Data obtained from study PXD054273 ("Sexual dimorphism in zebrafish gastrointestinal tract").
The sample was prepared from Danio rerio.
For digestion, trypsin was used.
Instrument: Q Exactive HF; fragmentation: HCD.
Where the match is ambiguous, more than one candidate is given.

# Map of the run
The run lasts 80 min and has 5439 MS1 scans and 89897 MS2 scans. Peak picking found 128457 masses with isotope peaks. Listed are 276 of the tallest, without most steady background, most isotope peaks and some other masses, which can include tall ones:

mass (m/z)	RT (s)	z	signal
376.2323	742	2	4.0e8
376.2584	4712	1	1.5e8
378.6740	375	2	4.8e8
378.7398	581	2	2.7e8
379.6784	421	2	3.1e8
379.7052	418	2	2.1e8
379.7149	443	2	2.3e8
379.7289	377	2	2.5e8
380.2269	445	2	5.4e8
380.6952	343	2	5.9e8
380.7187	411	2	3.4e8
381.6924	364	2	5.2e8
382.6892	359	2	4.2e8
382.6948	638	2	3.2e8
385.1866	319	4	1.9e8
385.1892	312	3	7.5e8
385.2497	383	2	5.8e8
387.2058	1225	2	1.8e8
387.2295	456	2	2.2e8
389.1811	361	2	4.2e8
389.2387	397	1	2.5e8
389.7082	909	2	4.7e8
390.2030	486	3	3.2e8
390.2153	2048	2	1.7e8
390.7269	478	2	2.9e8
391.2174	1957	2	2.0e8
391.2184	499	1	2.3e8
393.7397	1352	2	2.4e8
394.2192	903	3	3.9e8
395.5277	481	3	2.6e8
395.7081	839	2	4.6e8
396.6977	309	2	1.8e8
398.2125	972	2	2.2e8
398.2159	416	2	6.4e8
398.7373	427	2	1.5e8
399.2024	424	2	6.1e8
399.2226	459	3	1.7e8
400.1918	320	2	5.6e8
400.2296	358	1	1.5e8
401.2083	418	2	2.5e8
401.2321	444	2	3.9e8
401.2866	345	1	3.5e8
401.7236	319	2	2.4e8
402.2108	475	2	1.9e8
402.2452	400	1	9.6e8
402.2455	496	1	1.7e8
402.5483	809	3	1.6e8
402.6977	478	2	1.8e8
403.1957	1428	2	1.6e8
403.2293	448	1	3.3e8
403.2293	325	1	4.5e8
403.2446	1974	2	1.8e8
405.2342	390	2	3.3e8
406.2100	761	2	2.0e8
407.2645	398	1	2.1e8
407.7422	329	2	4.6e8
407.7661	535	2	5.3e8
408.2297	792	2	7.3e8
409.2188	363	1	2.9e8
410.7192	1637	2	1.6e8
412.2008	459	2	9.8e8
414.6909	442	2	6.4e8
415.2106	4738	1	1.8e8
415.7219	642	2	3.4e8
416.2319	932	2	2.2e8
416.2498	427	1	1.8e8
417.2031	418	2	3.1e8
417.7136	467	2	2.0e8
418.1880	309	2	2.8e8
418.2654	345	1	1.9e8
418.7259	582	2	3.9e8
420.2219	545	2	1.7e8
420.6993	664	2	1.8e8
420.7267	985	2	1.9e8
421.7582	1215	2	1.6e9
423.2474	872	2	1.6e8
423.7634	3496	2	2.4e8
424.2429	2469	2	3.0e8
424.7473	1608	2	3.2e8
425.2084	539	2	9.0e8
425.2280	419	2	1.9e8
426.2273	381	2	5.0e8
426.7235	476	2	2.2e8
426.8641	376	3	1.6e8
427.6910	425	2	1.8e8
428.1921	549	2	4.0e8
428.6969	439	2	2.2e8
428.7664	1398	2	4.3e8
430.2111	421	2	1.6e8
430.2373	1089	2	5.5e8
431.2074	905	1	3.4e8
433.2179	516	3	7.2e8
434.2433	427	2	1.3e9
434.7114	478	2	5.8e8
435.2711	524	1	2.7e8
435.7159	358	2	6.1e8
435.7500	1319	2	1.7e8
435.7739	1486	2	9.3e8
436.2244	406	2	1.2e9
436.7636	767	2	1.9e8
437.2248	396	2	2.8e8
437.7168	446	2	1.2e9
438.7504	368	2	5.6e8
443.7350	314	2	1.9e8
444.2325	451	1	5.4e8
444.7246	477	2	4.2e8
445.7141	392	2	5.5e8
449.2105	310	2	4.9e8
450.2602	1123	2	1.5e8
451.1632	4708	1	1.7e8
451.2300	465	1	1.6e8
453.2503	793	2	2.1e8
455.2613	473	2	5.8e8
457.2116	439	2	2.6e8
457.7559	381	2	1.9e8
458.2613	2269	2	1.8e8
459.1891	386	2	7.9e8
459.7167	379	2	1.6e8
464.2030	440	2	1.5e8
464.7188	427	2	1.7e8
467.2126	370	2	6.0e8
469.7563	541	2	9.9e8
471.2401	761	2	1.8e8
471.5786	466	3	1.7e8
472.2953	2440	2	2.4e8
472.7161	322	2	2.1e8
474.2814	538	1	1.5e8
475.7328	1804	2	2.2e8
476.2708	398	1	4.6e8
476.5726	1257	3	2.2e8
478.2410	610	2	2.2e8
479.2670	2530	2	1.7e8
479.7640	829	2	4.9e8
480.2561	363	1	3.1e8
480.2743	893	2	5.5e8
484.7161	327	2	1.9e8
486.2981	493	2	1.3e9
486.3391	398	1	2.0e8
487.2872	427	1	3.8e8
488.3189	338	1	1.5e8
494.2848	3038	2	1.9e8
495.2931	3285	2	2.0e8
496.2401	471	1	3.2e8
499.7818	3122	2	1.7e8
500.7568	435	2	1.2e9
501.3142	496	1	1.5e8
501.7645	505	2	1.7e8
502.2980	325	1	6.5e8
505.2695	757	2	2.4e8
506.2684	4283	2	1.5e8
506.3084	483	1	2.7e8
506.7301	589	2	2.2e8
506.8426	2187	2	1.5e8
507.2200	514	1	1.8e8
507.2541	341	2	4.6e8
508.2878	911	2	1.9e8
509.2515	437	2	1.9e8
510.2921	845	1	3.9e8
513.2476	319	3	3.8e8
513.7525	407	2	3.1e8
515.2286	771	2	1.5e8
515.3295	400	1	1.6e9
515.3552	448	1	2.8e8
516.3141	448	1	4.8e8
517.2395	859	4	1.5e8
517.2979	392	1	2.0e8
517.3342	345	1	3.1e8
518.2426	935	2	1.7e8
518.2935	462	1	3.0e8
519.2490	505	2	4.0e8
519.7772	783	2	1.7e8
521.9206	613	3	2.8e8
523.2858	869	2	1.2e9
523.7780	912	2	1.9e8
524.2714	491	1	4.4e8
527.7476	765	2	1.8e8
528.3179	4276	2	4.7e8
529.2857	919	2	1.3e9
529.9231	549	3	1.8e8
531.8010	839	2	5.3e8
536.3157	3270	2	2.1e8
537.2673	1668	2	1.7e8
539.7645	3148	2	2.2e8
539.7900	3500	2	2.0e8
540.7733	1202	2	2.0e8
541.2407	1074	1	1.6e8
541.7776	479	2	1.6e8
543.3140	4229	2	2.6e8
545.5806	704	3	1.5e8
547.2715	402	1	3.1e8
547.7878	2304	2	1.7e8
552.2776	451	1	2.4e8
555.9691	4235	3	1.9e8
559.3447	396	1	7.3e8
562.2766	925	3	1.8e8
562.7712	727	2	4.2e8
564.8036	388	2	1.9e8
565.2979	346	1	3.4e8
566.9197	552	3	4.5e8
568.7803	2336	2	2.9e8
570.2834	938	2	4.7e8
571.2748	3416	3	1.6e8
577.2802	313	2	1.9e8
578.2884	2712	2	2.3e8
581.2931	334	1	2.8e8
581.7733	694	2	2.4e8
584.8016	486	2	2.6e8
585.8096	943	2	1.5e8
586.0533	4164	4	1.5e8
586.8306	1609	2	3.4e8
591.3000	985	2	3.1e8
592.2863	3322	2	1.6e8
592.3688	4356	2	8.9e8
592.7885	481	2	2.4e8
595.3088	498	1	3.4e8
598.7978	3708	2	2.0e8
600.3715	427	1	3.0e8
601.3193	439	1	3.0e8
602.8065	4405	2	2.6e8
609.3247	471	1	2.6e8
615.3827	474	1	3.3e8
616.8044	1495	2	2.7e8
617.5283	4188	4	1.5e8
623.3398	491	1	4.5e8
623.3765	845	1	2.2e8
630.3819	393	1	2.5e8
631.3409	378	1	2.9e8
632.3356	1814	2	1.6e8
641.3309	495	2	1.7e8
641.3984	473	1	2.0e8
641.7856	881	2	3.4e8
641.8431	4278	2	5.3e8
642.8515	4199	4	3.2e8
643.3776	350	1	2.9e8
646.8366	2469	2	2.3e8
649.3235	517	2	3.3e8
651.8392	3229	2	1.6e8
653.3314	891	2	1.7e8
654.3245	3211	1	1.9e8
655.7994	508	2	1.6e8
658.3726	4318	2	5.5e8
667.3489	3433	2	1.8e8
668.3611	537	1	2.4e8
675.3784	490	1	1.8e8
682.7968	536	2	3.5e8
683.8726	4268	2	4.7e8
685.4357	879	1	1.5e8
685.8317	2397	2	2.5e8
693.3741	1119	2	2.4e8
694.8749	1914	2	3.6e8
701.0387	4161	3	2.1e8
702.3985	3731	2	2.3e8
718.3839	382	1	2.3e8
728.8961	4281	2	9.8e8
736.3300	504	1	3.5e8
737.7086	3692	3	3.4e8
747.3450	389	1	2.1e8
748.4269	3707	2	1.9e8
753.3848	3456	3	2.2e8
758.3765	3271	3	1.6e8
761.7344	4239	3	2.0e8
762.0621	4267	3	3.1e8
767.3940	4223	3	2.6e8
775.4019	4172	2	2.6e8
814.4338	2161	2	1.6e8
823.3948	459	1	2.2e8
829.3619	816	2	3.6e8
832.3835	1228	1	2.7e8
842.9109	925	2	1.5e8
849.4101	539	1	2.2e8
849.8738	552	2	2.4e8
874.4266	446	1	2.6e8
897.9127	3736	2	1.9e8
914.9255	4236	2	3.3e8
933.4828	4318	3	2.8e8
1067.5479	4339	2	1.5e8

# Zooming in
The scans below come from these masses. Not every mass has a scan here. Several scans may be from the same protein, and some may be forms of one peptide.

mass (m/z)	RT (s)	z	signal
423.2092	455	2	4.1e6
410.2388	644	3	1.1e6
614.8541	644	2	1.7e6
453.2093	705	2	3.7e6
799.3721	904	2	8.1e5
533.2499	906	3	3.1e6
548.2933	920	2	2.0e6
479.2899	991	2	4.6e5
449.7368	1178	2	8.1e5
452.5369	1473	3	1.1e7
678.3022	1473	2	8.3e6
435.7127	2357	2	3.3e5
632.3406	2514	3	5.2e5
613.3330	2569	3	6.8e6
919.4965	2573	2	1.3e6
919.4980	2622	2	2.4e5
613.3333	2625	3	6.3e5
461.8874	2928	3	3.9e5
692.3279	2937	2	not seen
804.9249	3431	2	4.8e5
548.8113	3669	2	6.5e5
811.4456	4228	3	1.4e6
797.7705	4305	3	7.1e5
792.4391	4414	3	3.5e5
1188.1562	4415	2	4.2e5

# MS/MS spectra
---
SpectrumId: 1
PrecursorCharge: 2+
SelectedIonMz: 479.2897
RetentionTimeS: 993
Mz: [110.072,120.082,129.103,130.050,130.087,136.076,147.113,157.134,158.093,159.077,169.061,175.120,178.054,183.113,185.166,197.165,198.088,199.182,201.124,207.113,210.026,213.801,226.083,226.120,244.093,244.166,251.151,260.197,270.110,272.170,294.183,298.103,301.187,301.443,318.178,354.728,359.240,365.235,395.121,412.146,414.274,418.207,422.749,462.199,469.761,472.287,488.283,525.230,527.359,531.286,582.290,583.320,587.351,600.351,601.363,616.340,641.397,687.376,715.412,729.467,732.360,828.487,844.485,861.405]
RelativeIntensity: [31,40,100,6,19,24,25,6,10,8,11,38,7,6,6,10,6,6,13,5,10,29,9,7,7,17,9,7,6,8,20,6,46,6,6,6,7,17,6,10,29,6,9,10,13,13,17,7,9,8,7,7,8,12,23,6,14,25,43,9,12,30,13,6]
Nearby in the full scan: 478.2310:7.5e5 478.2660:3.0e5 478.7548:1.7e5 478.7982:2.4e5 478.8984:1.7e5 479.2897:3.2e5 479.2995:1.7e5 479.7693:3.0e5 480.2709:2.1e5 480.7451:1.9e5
Fragment matches:
  175.12 y1+
  359.24 y3+
  488.28 y4+
  601.36 y5+
  301.19 y5++
  729.47 y6+
  365.24 y6++
  844.49 y7+
  422.75 y7++
  158.09 y1-NH3+
  201.12 a2+
Peptide matches:
1) IDKLEALR: 0.90
Protein: Asparagine--tRNA ligase, cytoplasmic (nars1, A0A8N7TDX3)

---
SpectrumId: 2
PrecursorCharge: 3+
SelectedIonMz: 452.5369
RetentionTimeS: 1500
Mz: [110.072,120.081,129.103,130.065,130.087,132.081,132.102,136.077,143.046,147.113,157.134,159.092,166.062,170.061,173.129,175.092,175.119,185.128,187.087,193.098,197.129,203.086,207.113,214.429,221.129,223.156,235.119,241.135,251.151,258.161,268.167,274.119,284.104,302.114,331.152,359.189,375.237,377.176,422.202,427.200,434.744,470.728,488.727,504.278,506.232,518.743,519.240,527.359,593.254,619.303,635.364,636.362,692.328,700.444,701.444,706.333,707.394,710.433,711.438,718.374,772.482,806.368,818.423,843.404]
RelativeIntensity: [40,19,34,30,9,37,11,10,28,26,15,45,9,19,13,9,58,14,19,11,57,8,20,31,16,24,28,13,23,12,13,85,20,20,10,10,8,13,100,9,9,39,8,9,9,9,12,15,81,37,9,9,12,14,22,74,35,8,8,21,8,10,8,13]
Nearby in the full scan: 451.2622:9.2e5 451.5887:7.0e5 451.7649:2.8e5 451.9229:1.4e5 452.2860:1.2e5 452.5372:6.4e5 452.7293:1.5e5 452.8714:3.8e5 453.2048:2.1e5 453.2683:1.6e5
Fragment matches:
  175.12 y1+
  377.18 y3+
  593.25 y5+
  706.33 y6+
  843.40 y7+
  422.20 y7++
  470.73 y8++
  302.11 b2+
  518.74 y9-H2O++
  519.24 y9-NH3++
  284.10 b2-H2O+
  274.12 a2+
  223.16 int HI-CO
  235.12 int PH
  251.15 int HI
  110.07 immonium H
  159.09 immonium W
Peptide matches:
1) DWNPHISESDR: 0.99
Protein: Major histocompatibility complex class II DAB gene (mhc2dab, Q1MTC8)

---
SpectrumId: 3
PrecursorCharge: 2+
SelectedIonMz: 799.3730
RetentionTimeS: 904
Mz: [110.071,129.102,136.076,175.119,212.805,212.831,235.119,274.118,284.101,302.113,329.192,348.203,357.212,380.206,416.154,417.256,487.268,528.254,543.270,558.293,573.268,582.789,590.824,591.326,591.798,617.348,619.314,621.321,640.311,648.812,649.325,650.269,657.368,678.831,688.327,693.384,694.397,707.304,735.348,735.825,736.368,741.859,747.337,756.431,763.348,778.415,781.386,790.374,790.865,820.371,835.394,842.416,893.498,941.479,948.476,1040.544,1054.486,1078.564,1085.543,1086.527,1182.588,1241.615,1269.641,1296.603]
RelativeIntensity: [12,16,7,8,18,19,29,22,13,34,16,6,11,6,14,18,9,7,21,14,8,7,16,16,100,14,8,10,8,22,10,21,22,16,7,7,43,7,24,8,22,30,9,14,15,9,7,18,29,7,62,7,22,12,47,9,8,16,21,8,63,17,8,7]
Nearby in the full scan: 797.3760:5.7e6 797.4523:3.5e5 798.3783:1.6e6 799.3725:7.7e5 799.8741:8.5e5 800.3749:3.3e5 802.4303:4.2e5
Compared with scan 2, the neutral mass is about 242.14 Da heavier. The peaks in common include that scan's b2+. Shifted by that mass: that scan's y1+ to 417.26 (y3+ here), y3+ to 619.31 (y5+ here), y5+ to 835.39 (y7+ here), y6+ to 948.48 (y8+ here), y7+ to 1085.54 (y9+ here).
Fragment matches:
  417.26 y3+
  619.31 y5+
  835.39 y7+
  948.48 y8+
  1085.54 y9+
  543.27 y9++
  1182.59 y10+
  591.80 y10++
  648.81 y11++
  741.86 y12++
  302.11 b2+
  416.15 b3+
  650.27 b5+
  763.35 b6+
  129.10 y1-H2O+
  582.79 y10-H2O++
  640.31 y11-NH3++
  284.10 b2-H2O+
  274.12 a2+
  790.37 p-H2O++
  790.87 p-NH3++
  235.12 int PH
  348.20 int PHI
  110.07 immonium H
Peptide matches:
1) DWNPHISESDRNK: 0.99
Protein: Major histocompatibility complex class II DAB gene (mhc2dab, Q1MTC8)
Another precursor seems to contribute: KLDYGQHVVAGTPGR/2 at m/z 799.43, with y1+ 175.12, y3+ 329.19, b3+ 357.21, y7+ 657.37, b7+ 842.42, y9+ 893.50, b8+ 941.48

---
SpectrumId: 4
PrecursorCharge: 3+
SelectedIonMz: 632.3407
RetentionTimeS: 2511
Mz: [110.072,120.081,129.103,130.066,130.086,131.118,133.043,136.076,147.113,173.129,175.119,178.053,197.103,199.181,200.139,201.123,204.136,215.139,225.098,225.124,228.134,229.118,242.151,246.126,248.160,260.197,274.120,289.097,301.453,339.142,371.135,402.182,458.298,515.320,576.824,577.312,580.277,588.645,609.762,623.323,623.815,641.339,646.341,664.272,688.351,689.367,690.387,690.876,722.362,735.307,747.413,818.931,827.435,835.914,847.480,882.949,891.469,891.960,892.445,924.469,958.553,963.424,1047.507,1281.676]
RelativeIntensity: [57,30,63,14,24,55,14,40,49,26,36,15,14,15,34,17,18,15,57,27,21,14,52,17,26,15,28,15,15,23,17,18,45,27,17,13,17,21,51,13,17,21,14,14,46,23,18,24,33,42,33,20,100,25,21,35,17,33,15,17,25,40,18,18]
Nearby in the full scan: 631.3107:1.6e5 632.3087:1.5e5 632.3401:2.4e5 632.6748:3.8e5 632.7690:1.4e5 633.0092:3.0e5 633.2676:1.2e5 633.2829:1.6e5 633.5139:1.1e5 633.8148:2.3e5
Fragment matches:
  147.11 y1+
  248.16 y2+
  458.30 y4+
  958.55 y9+
  576.82 y10++
  1281.68 y11+
  641.34 y11++
  690.88 y12++
  747.41 y13++
  827.44 y14++
  891.47 y15++
  242.15 b2+
  402.18 b3+
  129.10 y1-H2O+
  130.09 y1-NH3+
  818.93 y14-NH3++
  882.95 y15-NH3++
  225.12 b2-NH3+
  110.07 immonium H
  133.04 immonium C(cam)
Peptide matches:
1) IQC[+57.0215]LVEH[+57.0215]ASLTQPLTK: 0.85
2) none of these: 0.15
Protein: Major histocompatibility complex class II DAB gene (mhc2dab, Q1MTC8)

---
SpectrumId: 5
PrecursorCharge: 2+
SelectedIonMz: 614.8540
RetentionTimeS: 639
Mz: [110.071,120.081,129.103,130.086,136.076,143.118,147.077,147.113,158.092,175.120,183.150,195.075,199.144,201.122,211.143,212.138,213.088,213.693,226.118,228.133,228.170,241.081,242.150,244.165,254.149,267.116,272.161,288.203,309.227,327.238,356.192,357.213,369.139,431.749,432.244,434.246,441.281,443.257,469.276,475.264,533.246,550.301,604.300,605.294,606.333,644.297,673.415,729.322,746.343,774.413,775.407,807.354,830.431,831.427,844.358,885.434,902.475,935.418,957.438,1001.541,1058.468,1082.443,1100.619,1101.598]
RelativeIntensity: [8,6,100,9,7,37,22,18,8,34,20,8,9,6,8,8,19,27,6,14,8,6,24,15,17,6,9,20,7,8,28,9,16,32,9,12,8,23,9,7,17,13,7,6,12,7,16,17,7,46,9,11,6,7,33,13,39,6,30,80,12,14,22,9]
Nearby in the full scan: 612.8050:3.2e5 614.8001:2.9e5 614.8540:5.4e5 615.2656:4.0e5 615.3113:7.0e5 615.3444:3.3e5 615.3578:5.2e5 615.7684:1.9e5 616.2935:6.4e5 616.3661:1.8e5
Fragment matches:
  175.12 y1+
  475.26 y4+
  604.30 y5+
  774.41 y7+
  902.48 y8+
  1001.54 y9+
  1100.62 y10+
  228.17 b2+
  327.24 b3+
  158.09 y1-NH3+
  885.43 y8-NH3+
  211.14 b2-NH3+
  309.23 b3-H2O+
  606.33 p-NH3++
Peptide matches:
1) KVVQGLEQTAR: 0.99
Protein: Translin (tsn, Q4V9N1)

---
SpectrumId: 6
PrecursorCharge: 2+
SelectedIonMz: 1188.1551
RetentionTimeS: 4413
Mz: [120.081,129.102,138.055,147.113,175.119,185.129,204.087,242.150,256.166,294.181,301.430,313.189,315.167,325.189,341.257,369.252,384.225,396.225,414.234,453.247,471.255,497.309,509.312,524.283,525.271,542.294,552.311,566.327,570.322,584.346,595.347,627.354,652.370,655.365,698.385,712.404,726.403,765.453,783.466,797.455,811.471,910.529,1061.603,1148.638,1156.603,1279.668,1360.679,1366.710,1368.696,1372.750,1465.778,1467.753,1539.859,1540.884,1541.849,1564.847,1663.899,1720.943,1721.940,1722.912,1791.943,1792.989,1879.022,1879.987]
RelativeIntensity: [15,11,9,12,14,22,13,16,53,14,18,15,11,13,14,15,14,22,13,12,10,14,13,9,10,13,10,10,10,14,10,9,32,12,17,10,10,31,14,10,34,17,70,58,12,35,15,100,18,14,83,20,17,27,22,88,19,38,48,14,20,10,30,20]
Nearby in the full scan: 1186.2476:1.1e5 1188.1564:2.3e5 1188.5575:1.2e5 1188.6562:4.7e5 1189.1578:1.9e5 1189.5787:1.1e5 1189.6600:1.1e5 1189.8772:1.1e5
Fragment matches:
  147.11 y1+
  294.18 y2+
  595.35 y5+
  652.37 y6+
  765.45 y7+
  1061.60 y10+
  1148.64 y11+
  1279.67 y12+
  1366.71 y13+
  1465.78 y14+
  1564.85 y15+
  1663.90 y16+
  1720.94 y17+
  1879.02 y19+
  185.13 b2+
  256.17 b3+
  369.25 b4+
  497.31 b5+
  584.35 b6+
  712.40 b8+
  811.47 b9+
  910.53 b10+
  129.10 y1-H2O+
  566.33 b6-H2O+
  341.26 a4+
  242.15 int LQ
  313.19 int ALQ
  315.17 int SAGV
  384.23 int AALQ
  120.08 immonium F
  1721.94 y17+ isotope
Peptide matches:
1) IAALQSAGVVVSMSPAQLGSTIFK: 0.99
Protein: Succinate--CoA ligase [ADP/GDP-forming] subunit alpha, mitochondrial (suclg1, Q66I58)

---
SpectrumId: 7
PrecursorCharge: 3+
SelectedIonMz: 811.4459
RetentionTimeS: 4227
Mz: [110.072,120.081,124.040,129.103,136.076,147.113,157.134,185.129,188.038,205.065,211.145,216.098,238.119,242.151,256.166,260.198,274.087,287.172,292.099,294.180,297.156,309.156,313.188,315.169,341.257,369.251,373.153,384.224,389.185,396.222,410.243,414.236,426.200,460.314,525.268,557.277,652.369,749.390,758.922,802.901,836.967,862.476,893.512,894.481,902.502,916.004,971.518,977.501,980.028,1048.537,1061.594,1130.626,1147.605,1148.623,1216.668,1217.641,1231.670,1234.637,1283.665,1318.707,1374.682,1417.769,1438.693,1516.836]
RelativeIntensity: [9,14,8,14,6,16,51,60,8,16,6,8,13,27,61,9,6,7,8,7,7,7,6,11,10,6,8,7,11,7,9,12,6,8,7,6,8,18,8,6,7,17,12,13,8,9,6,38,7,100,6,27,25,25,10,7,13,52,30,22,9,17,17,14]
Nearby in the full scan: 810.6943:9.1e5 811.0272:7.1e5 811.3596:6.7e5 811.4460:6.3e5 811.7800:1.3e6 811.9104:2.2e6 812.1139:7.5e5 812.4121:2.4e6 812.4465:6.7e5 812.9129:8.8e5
Fragment matches:
  147.11 y1+
  294.18 y2+
  652.37 y6+
  893.51 y8+
  1061.59 y10+
  1148.62 y11+
  185.13 b2+
  256.17 b3+
  369.25 b4+
  129.10 y1-H2O+
  1130.63 y11-H2O+
  916.00 y18-H2O++
  157.13 a2+
  341.26 a4+
  1216.67 p++
  216.10 int SAG
  297.16 int PAQ
  313.19 int ALQ
  315.17 int SAGV
  373.15 int M[+57.0215]SP
  384.22 int AALQ
  410.24 int PAQL
  120.08 immonium F
Peptide matches:
1) IAALQSAGVVVSM[+57.0215]SPAQLGSTIFK: 0.30
2) none of these: 0.70
Protein: Succinate--CoA ligase [ADP/GDP-forming] subunit alpha, mitochondrial (suclg1, Q66I58), if the peptide is right

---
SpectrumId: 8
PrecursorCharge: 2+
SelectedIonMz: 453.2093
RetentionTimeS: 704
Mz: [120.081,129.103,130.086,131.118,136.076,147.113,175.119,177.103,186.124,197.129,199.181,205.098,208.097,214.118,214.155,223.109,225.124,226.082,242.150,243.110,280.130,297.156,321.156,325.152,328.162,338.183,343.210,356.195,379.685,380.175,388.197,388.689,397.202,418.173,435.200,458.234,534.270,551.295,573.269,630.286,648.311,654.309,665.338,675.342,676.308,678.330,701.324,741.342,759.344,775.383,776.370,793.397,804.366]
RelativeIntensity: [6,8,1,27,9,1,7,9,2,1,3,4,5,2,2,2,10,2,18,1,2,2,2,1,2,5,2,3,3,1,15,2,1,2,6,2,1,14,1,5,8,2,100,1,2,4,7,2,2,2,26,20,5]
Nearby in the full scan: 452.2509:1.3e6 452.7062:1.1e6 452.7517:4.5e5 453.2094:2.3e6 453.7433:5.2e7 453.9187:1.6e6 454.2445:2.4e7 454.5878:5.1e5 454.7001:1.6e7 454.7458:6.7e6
Fragment matches: -
Peptide matches: unassigned

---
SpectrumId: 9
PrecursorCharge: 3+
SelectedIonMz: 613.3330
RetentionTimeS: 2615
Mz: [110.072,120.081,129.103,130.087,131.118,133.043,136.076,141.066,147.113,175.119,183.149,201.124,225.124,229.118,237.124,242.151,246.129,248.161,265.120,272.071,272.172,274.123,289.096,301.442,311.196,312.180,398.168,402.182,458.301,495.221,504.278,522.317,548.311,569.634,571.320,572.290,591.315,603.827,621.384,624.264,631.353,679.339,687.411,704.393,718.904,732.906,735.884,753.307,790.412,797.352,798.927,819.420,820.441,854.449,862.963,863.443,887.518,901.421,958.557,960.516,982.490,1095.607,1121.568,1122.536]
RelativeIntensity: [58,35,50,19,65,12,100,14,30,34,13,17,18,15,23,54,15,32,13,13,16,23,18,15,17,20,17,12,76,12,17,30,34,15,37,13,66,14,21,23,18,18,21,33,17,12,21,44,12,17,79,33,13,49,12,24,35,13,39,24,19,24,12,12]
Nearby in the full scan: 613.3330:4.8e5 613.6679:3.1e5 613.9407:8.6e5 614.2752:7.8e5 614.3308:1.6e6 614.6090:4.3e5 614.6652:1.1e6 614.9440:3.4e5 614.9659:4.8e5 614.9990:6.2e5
Compared with scan 4, this peptide measures about 57.02 Da lighter. Shared peaks include that scan's b2+, b3+, y1+, y2+, y4+ and y9+. Shifted by that mass, divided by the ion's charge: that scan's y10++ to 548.31, y13++ to 718.90, y14++ to 798.93, y15++ to 862.96.
Fragment matches:
  147.11 y1+
  248.16 y2+
  458.30 y4+
  687.41 y6+
  887.52 y8+
  958.56 y9+
  1095.61 y10+
  548.31 y10++
  718.90 y13++
  798.93 y14++
  862.96 y15++
  242.15 b2+
  402.18 b3+
  129.10 y1-H2O+
  130.09 y1-NH3+
  603.83 y11-H2O++
  790.41 y14-NH3++
  854.45 y15-NH3++
  225.12 b2-NH3+
  110.07 immonium H
  133.04 immonium C(cam)
Peptide matches:
1) IQC[+57.0215]LVEHASLTQPLTK: 0.99
Protein: Major histocompatibility complex class II DAB gene (mhc2dab, Q1MTC8)

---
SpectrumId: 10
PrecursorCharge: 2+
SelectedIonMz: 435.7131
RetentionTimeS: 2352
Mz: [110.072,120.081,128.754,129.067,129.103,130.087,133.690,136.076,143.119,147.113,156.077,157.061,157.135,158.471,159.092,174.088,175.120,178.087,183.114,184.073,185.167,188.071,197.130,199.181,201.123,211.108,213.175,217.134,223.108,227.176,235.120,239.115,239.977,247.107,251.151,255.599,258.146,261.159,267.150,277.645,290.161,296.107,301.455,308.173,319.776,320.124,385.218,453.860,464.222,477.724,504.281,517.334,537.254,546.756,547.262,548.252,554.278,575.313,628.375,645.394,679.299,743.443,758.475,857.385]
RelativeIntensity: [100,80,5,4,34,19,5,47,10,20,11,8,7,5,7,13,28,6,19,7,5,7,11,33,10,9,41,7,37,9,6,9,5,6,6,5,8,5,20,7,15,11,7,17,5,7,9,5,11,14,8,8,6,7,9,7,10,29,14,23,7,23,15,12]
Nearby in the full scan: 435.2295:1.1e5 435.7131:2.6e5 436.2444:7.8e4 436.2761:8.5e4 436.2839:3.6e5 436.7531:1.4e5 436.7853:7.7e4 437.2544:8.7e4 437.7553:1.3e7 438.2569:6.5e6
Fragment matches: -
Peptide matches: unassigned

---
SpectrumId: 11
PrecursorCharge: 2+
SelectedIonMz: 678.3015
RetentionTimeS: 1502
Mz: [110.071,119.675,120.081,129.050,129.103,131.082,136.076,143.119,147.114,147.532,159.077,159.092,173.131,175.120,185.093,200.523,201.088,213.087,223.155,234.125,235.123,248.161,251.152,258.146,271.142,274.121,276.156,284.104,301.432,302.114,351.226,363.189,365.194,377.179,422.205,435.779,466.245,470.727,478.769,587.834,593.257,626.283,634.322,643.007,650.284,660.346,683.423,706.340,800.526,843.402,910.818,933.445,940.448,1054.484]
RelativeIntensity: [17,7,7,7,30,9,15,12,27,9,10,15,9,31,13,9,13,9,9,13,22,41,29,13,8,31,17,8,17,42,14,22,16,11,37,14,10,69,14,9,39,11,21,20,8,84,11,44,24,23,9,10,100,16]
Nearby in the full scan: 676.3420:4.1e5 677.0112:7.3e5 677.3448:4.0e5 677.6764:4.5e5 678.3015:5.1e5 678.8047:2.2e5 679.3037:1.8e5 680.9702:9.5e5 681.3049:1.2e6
Same neutral mass as scan 2, in a different charge state and at about the same time. The peaks in common include that scan's b2+, y1+, y3+, y5+, y6+, y7+, y7++ and y8++.
Fragment matches:
  175.12 y1+
  377.18 y3+
  593.26 y5+
  706.34 y6+
  843.40 y7+
  422.21 y7++
  940.45 y8+
  470.73 y8++
  1054.48 y9+
  302.11 b2+
  284.10 b2-H2O+
  274.12 a2+
  223.16 int HI-CO
  251.15 int HI
  110.07 immonium H
  159.09 immonium W
Peptide matches:
1) DWNPHISESDR: 0.99
Protein: Major histocompatibility complex class II DAB gene (mhc2dab, Q1MTC8)

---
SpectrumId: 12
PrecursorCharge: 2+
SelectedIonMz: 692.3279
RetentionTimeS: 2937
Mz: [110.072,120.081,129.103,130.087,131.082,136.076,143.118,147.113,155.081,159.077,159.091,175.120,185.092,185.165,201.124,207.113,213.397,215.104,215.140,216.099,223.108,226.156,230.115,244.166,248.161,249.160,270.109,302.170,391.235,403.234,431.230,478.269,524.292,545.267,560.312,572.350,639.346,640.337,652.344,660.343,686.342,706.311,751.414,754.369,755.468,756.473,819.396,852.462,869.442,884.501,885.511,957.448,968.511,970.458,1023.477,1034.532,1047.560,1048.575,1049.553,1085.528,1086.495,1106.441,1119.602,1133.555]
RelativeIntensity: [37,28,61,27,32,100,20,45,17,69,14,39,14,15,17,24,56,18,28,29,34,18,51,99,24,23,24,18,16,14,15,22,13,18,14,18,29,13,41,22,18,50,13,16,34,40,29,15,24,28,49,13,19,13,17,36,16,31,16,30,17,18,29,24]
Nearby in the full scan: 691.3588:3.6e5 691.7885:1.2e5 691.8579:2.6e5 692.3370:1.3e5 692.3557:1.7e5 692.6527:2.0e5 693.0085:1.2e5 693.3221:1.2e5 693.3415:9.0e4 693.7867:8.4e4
Fragment matches:
  175.12 y1+
  706.31 y5+
  819.40 y6+
  1133.56 y9+
  660.34 b6-H2O+
  223.11 a2+
  110.07 immonium H
  120.08 immonium F
  136.08 immonium Y
Peptide matches:
1) SYSNLLSFC[+57.0215]HR: 0.90
Protein: Metaxin-2 (mtx2, Q6WFZ4)

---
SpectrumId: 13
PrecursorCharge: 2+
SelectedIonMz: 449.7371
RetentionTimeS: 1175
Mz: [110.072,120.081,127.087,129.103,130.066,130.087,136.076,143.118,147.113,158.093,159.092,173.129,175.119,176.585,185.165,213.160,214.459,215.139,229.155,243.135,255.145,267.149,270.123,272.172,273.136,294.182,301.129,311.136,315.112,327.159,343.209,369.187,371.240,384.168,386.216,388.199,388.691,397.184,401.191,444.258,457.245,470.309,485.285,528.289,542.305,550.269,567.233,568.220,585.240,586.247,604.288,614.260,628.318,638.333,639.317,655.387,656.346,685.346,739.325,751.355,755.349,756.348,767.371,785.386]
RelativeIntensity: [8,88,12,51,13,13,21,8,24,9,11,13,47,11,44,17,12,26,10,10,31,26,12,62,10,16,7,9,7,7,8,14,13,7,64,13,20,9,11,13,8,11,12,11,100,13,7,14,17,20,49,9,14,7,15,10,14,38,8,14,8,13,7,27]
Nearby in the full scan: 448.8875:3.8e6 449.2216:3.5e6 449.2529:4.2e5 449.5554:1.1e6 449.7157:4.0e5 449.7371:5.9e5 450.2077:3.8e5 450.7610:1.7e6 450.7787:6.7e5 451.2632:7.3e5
Fragment matches:
  147.11 y1+
  294.18 y2+
  457.25 y3+
  528.29 y4+
  656.35 y5+
  785.39 y6+
  243.14 b2+
  129.10 y1-H2O+
  130.09 y1-NH3+
  639.32 y5-NH3+
  767.37 y6-H2O+
  215.14 a2+
  120.08 immonium F
  136.08 immonium Y
Peptide matches:
1) IEQAYFK: 0.99
Protein: Metaxin-2 (mtx2, Q6WFZ4)

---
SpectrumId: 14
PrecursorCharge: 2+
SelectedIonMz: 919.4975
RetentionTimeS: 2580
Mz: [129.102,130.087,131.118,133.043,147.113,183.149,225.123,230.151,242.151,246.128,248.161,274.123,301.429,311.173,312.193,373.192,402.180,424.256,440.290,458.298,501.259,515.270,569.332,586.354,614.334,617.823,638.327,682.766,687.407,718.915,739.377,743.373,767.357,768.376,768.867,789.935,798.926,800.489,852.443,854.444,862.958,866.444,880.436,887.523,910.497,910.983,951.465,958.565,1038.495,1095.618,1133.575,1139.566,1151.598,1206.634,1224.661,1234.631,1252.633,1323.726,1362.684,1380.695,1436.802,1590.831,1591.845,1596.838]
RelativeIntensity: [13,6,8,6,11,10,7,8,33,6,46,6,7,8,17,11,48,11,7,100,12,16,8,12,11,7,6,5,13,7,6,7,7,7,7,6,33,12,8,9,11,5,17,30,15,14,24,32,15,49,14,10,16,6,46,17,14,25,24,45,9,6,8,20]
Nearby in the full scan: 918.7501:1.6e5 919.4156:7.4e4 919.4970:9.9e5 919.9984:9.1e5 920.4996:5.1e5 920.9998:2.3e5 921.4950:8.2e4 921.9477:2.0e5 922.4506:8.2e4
Same neutral mass as scan 9, at another charge. Shared peaks include scan 9's y4+, y6+, y8+, y9+, y10+, y13++, y14++ and y15++.
Fragment matches:
  147.11 y1+
  248.16 y2+
  458.30 y4+
  586.35 y5+
  687.41 y6+
  800.49 y7+
  887.52 y8+
  958.57 y9+
  1095.62 y10+
  1224.66 y11+
  1323.73 y12+
  1436.80 y13+
  718.92 y13++
  1596.84 y14+
  798.93 y14++
  862.96 y15++
  242.15 b2+
  402.18 b3+
  515.27 b4+
  614.33 b5+
  743.37 b6+
  880.44 b7+
  951.47 b8+
  1038.50 b9+
  1151.60 b10+
  1252.63 b11+
  1380.70 b12+
  739.38 b13++
  1590.83 b14+
  129.10 y1-H2O+
  130.09 y1-NH3+
  230.15 y2-H2O+
  440.29 y4-H2O+
  569.33 y5-NH3+
  1206.63 y11-H2O+
  854.44 y15-NH3++
  225.12 b2-NH3+
  1133.58 b10-H2O+
  1234.63 b11-H2O+
  617.82 b11-H2O++
  1362.68 b12-H2O+
  852.44 a7+
  910.50 p-H2O++
  910.98 p-NH3++
  246.13 int C[+57.0215]L-CO
  274.12 int C[+57.0215]L
  312.19 int PLT
  373.19 int C[+57.0215]LV
  133.04 immonium C(cam)
  1591.85 b14+ isotope
Peptide matches:
1) IQC[+57.0215]LVEHASLTQPLTK: 0.99
Protein: Major histocompatibility complex class II DAB gene (mhc2dab, Q1MTC8)

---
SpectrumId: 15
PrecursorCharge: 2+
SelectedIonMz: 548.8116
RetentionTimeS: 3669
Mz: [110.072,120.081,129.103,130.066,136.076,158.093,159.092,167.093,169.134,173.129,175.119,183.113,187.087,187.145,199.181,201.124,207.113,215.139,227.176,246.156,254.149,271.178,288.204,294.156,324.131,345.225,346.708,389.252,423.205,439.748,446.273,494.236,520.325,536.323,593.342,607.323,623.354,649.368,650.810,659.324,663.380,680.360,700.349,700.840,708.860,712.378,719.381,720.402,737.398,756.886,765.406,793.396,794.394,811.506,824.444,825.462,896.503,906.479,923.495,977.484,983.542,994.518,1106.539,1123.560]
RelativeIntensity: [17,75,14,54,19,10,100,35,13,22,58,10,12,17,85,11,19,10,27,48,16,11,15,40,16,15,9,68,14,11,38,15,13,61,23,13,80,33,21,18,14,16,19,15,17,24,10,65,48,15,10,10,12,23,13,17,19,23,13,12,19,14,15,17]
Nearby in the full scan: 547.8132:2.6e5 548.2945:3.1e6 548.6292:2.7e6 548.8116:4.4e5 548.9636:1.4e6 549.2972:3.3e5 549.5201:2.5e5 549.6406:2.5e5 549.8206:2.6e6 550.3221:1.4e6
Fragment matches:
  175.12 y1+
  712.38 y5+
  825.46 y6+
  896.50 y7+
  983.54 y8+
  201.12 b2+
  158.09 y1-NH3+
  183.11 b2-H2O+
  254.15 b3-H2O+
  173.13 a2+
  120.08 immonium F
  136.08 immonium Y
Peptide matches:
1) LSALYQFVR: 0.99
Protein: UBX domain-containing protein 6 (ubxn6, Q1LYI0)

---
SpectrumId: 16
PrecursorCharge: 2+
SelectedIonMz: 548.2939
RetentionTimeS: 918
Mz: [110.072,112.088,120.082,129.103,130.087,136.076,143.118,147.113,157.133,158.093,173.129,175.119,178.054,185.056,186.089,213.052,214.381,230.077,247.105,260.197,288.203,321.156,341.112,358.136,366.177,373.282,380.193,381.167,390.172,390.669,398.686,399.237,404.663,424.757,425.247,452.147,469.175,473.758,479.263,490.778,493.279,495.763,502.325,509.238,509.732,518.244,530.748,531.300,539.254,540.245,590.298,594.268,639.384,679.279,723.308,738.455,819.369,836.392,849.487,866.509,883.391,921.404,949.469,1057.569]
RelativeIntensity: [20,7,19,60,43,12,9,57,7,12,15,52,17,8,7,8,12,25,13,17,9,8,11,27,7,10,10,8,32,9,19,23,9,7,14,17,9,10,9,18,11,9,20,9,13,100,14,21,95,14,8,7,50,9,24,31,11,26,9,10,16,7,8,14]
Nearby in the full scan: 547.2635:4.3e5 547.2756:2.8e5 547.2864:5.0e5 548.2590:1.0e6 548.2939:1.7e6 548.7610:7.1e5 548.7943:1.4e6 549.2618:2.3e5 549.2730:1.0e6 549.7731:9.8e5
Fragment matches:
  147.11 y1+
  260.20 y2+
  373.28 y3+
  502.33 y4+
  639.38 y5+
  738.46 y6+
  866.51 y7+
  490.78 y8++
  230.08 b2+
  358.14 b3+
  594.27 b5+
  723.31 b6+
  836.39 b7+
  949.47 b8+
  129.10 y1-H2O+
  130.09 y1-NH3+
  849.49 y7-NH3+
  424.76 y7-H2O++
  425.25 y7-NH3++
  213.05 b2-NH3+
  341.11 b3-NH3+
  819.37 b7-NH3+
  366.18 int VHE
  380.19 int HEL
  479.26 int VHEL
  493.28 int HELI
  110.07 immonium H
Peptide matches:
1) DNQVHELIK: 0.99
Protein: Inactive rhomboid protein 1 (rhbdf1, Q6GMF8)

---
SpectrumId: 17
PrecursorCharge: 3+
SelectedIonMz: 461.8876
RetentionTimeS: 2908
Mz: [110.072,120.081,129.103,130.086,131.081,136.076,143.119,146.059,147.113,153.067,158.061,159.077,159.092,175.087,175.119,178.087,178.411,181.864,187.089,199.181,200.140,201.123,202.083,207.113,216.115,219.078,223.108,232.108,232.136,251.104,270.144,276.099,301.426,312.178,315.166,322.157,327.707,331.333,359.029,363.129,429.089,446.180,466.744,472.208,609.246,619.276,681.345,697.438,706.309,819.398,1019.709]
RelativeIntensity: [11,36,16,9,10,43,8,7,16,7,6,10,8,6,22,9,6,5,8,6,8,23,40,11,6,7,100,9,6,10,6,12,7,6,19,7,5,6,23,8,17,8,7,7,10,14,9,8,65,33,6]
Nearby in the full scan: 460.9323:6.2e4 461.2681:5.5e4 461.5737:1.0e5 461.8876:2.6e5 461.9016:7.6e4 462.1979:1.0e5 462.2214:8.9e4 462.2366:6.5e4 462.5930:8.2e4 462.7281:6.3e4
The same neutral mass as scan 12, in a different charge state and at about the same time. The peaks in common include that scan's y1+, y5+ and y6+.
Fragment matches:
  175.12 y1+
  312.18 y2+
  472.21 y3+
  619.28 y4+
  706.31 y5+
  819.40 y6+
  466.74 y7++
  251.10 b2+
  223.11 a2+
  201.12 int LS
  202.08 int SN
  315.17 int SNL
  110.07 immonium H
  120.08 immonium F
  136.08 immonium Y
Peptide matches:
1) SYSNLLSFC[+57.0215]HR: 0.99
Protein: Metaxin-2 (mtx2, Q6WFZ4)

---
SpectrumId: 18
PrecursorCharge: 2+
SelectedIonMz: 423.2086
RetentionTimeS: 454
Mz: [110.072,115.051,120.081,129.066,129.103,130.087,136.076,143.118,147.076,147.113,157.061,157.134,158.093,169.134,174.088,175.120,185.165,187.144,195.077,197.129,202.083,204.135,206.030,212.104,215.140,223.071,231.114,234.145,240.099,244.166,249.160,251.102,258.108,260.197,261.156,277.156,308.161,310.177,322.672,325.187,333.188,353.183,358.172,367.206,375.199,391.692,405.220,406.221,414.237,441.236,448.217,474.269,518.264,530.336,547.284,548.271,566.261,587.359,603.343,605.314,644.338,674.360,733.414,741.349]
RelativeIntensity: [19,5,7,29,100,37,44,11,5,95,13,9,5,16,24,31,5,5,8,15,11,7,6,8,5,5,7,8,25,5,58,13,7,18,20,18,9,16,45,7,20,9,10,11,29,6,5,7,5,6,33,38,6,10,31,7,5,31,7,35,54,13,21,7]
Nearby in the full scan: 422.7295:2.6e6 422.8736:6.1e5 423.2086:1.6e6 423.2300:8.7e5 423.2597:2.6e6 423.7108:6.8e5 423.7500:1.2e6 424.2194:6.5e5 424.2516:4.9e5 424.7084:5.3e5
Fragment matches:
  175.12 y1+
  333.19 y3+
  448.22 y4+
  547.28 y5+
  644.34 y6+
  322.67 y6++
  202.08 b2+
  158.09 y1-NH3+
  174.09 a2+
Peptide matches:
1) NSPVDTGR: 0.99
Protein: Fatty acid hydroxylase domain-containing 2 (faxdc2, Q803P4)

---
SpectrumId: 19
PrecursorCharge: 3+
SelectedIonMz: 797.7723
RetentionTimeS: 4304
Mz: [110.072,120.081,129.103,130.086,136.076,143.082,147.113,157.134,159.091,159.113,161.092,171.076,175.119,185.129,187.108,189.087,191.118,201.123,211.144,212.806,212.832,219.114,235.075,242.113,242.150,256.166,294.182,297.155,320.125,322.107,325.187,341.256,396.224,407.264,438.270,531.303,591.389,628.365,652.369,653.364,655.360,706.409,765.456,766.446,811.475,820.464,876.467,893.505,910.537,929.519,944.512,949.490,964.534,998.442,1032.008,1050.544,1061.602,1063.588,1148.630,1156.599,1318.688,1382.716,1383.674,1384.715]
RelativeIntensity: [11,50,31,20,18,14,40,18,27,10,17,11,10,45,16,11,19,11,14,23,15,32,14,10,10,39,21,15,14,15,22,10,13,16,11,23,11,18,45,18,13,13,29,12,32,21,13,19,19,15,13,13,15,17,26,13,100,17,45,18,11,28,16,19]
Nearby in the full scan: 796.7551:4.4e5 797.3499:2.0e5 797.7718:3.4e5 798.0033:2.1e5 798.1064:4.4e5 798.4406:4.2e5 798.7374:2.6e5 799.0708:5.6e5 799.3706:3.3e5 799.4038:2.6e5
Against scan 6, this peptide measures about 16.00 Da heavier. Shared peaks include scan 6's b9+, b10+, y1+, y2+, y6+, y7+, y10+ and y11+. Shifted by that mass: scan 6's y13+ to 1382.72.
Fragment matches:
  147.11 y1+
  294.18 y2+
  407.26 y3+
  652.37 y6+
  765.46 y7+
  893.51 y8+
  964.53 y9+
  1061.60 y10+
  531.30 y10++
  1148.63 y11+
  1382.72 y13+
  185.13 b2+
  256.17 b3+
  811.48 b9+
  910.54 b10+
  129.10 y1-H2O+
  130.09 y1-NH3+
  157.13 a2+
  143.08 int AA
  159.11 int VS-CO
  161.09 int ST-CO
  171.08 int ST-H2O
  187.11 int VS
  189.09 int ST
  235.08 int SM[+15.9949]
  242.15 int LQ
  297.16 int PAQ
  322.11 int SM[+15.9949]S
  120.08 immonium F
Peptide matches:
1) IAALQSAGVVVSM[+15.9949]SPAQLGSTIFK: 0.98
Protein: Succinate--CoA ligase [ADP/GDP-forming] subunit alpha, mitochondrial (suclg1, Q66I58)

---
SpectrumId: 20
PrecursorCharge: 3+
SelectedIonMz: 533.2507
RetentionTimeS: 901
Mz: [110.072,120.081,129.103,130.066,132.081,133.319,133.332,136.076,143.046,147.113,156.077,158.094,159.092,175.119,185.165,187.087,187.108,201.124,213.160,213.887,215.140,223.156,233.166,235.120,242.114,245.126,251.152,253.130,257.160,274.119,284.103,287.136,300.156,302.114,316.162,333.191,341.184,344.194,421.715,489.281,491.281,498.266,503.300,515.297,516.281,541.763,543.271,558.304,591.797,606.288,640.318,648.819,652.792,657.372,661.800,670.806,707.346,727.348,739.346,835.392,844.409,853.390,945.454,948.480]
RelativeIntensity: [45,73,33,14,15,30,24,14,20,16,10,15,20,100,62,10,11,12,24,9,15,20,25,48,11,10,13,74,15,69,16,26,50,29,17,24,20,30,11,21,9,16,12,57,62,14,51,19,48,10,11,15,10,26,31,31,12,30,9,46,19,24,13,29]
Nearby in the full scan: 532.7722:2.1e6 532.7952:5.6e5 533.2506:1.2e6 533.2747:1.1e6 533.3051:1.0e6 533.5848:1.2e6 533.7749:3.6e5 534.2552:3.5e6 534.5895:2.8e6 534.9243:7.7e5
The same neutral mass as scan 3, at another charge and at about the same time. The peaks in common include that scan's b2+, y7+, y8+, y9++, y10++ and y11++.
Fragment matches:
  147.11 y1+
  835.39 y7+
  948.48 y8+
  543.27 y9++
  591.80 y10++
  648.82 y11++
  302.11 b2+
  129.10 y1-H2O+
  284.10 b2-H2O+
  274.12 a2+
  110.07 immonium H
  159.09 immonium W
Peptide matches:
1) DWNPHISESDRNK: 0.99
Protein: Major histocompatibility complex class II DAB gene (mhc2dab, Q1MTC8)

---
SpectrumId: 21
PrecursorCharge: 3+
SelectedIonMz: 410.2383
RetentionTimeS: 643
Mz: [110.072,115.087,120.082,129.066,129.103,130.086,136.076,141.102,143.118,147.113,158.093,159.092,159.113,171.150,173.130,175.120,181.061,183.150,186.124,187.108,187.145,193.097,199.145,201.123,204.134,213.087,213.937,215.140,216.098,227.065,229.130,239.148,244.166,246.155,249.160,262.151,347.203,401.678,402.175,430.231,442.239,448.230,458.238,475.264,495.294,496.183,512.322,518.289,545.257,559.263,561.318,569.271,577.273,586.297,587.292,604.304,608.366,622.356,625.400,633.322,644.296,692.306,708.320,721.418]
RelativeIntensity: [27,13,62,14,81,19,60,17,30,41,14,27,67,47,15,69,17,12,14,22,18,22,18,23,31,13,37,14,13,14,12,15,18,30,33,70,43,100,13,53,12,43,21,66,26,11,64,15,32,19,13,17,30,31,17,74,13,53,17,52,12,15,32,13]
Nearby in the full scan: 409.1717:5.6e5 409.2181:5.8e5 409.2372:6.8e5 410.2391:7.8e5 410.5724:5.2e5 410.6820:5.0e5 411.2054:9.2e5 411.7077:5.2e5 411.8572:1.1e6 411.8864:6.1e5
Same neutral mass as scan 5, at another charge and at about the same time. The peaks in common include that scan's y1+, y4+ and y5+.
Fragment matches:
  175.12 y1+
  246.16 y2+
  347.20 y3+
  475.26 y4+
  604.30 y5+
  512.32 b5+
  625.40 b6+
  158.09 y1-NH3+
  229.13 y2-NH3+
  458.24 y4-NH3+
  586.30 y5-H2O+
  495.29 b5-NH3+
  608.37 b6-NH3+
Peptide matches:
1) KVVQGLEQTAR: 0.99
Protein: Translin (tsn, Q4V9N1)

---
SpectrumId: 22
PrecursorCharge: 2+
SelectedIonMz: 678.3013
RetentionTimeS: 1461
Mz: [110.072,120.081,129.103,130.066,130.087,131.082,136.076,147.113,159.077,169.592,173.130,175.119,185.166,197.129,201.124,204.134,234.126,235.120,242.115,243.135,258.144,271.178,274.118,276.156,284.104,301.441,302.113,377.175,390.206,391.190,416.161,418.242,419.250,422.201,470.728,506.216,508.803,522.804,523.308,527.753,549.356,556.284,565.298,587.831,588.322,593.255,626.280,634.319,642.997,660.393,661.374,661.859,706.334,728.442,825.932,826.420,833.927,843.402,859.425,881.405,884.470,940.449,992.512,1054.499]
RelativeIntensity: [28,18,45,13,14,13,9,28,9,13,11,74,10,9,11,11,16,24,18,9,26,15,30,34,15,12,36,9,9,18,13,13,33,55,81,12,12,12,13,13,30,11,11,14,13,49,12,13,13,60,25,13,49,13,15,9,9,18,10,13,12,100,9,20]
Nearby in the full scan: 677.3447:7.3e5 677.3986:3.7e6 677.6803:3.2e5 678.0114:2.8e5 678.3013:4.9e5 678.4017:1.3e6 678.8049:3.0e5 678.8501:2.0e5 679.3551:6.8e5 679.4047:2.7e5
The same precursor as scan 11. The peaks in common include that scan's y3+, y5+, y6+, y7+, y7++, y8+, y8++ and y9+.
Fragment matches:
  175.12 y1+
  377.18 y3+
  506.22 y4+
  593.26 y5+
  706.33 y6+
  843.40 y7+
  422.20 y7++
  940.45 y8+
  470.73 y8++
  1054.50 y9+
  527.75 y9++
  302.11 b2+
  416.16 b3+
  284.10 b2-H2O+
  274.12 a2+
  173.13 int IS-CO
  201.12 int IS
  235.12 int PH
  110.07 immonium H
Peptide matches:
1) DWNPHISESDR: 0.99
Protein: Major histocompatibility complex class II DAB gene (mhc2dab, Q1MTC8)

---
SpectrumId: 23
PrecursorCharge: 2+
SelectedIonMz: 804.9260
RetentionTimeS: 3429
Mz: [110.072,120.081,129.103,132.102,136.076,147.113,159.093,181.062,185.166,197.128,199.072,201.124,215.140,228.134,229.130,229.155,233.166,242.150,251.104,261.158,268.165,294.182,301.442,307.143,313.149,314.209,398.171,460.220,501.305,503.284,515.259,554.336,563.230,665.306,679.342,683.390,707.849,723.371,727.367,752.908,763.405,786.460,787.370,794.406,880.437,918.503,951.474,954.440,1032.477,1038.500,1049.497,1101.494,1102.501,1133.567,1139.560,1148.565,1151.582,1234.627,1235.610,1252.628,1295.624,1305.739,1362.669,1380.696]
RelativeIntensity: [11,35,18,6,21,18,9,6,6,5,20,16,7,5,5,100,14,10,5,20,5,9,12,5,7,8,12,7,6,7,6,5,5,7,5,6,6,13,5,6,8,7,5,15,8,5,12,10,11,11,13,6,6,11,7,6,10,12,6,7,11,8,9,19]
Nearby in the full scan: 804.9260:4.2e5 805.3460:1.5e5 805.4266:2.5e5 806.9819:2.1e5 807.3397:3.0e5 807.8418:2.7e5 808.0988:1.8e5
Relative to scan 14, the neutral mass is about 229.14 Da lighter. Recurring here: that scan's b2+, b4+, b7+, b8+, b9+, b10+, b11+ and b12+. Moved by the same mass: scan 14's y4+ to 229.16 (y2+ here).
Fragment matches:
  132.10 y1+
  229.16 y2+
  242.15 b2+
  515.26 b4+
  880.44 b7+
  951.47 b8+
  1038.50 b9+
  1151.58 b10+
  1252.63 b11+
  1380.70 b12+
  1133.57 b10-H2O+
  1234.63 b11-H2O+
  1235.61 b11-NH3+
  1362.67 b12-H2O+
  110.07 immonium H
Peptide matches:
1) IQC[+57.0215]LVEHASLTQPL: 0.99
Protein: Major histocompatibility complex class II DAB gene (mhc2dab, Q1MTC8)

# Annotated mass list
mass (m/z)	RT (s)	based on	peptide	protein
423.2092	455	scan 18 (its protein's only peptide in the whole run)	NSPVDTGR	faxdc2 (rests on one peptide)
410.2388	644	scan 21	KVVQGLEQTAR	tsn
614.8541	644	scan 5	KVVQGLEQTAR	tsn
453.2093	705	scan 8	unknown	-
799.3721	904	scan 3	DWNPHISESDRNK	mhc2dab
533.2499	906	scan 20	DWNPHISESDRNK	mhc2dab
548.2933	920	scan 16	DNQVHELIK	rhbdf1
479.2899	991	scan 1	IDKLEALR	nars1
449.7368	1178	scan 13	IEQAYFK	mtx2
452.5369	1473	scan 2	DWNPHISESDR	mhc2dab
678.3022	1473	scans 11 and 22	DWNPHISESDR	mhc2dab
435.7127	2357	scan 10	unknown	-
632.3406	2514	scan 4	IQC[+57.0215]LVEH[+57.0215]ASLTQPLTK	mhc2dab
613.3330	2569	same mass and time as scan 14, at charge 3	IQC[+57.0215]LVEHASLTQPLTK	mhc2dab
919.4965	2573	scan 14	IQC[+57.0215]LVEHASLTQPLTK	mhc2dab
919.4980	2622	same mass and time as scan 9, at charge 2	IQC[+57.0215]LVEHASLTQPLTK	mhc2dab
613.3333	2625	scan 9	IQC[+57.0215]LVEHASLTQPLTK	mhc2dab
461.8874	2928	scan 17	SYSNLLSFC[+57.0215]HR	mtx2
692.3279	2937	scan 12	SYSNLLSFC[+57.0215]HR	mtx2
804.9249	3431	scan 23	IQC[+57.0215]LVEHASLTQPL	mhc2dab
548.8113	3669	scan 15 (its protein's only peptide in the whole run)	LSALYQFVR	ubxn6 (rests on one peptide)
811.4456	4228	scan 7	IAALQSAGVVVSM[+57.0215]SPAQLGSTIFK (only a guess)	suclg1, if the peptide is right
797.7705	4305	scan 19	IAALQSAGVVVSM[+15.9949]SPAQLGSTIFK	suclg1
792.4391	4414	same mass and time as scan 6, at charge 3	IAALQSAGVVVSMSPAQLGSTIFK	suclg1
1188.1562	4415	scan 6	IAALQSAGVVVSMSPAQLGSTIFK	suclg1

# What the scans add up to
- Scans 2, 3, 4, 9, 11, 14, 20, 22 and 23: 4 peptides of Major histocompatibility complex class II DAB gene (mhc2dab, Q1MTC8). These scans cover residues 188-216 of its 250 residues.
- Scans 12, 13 and 17: 2 peptides of Metaxin-2 (mtx2, Q6WFZ4). These scans cover residues 238-255 of its 274 residues.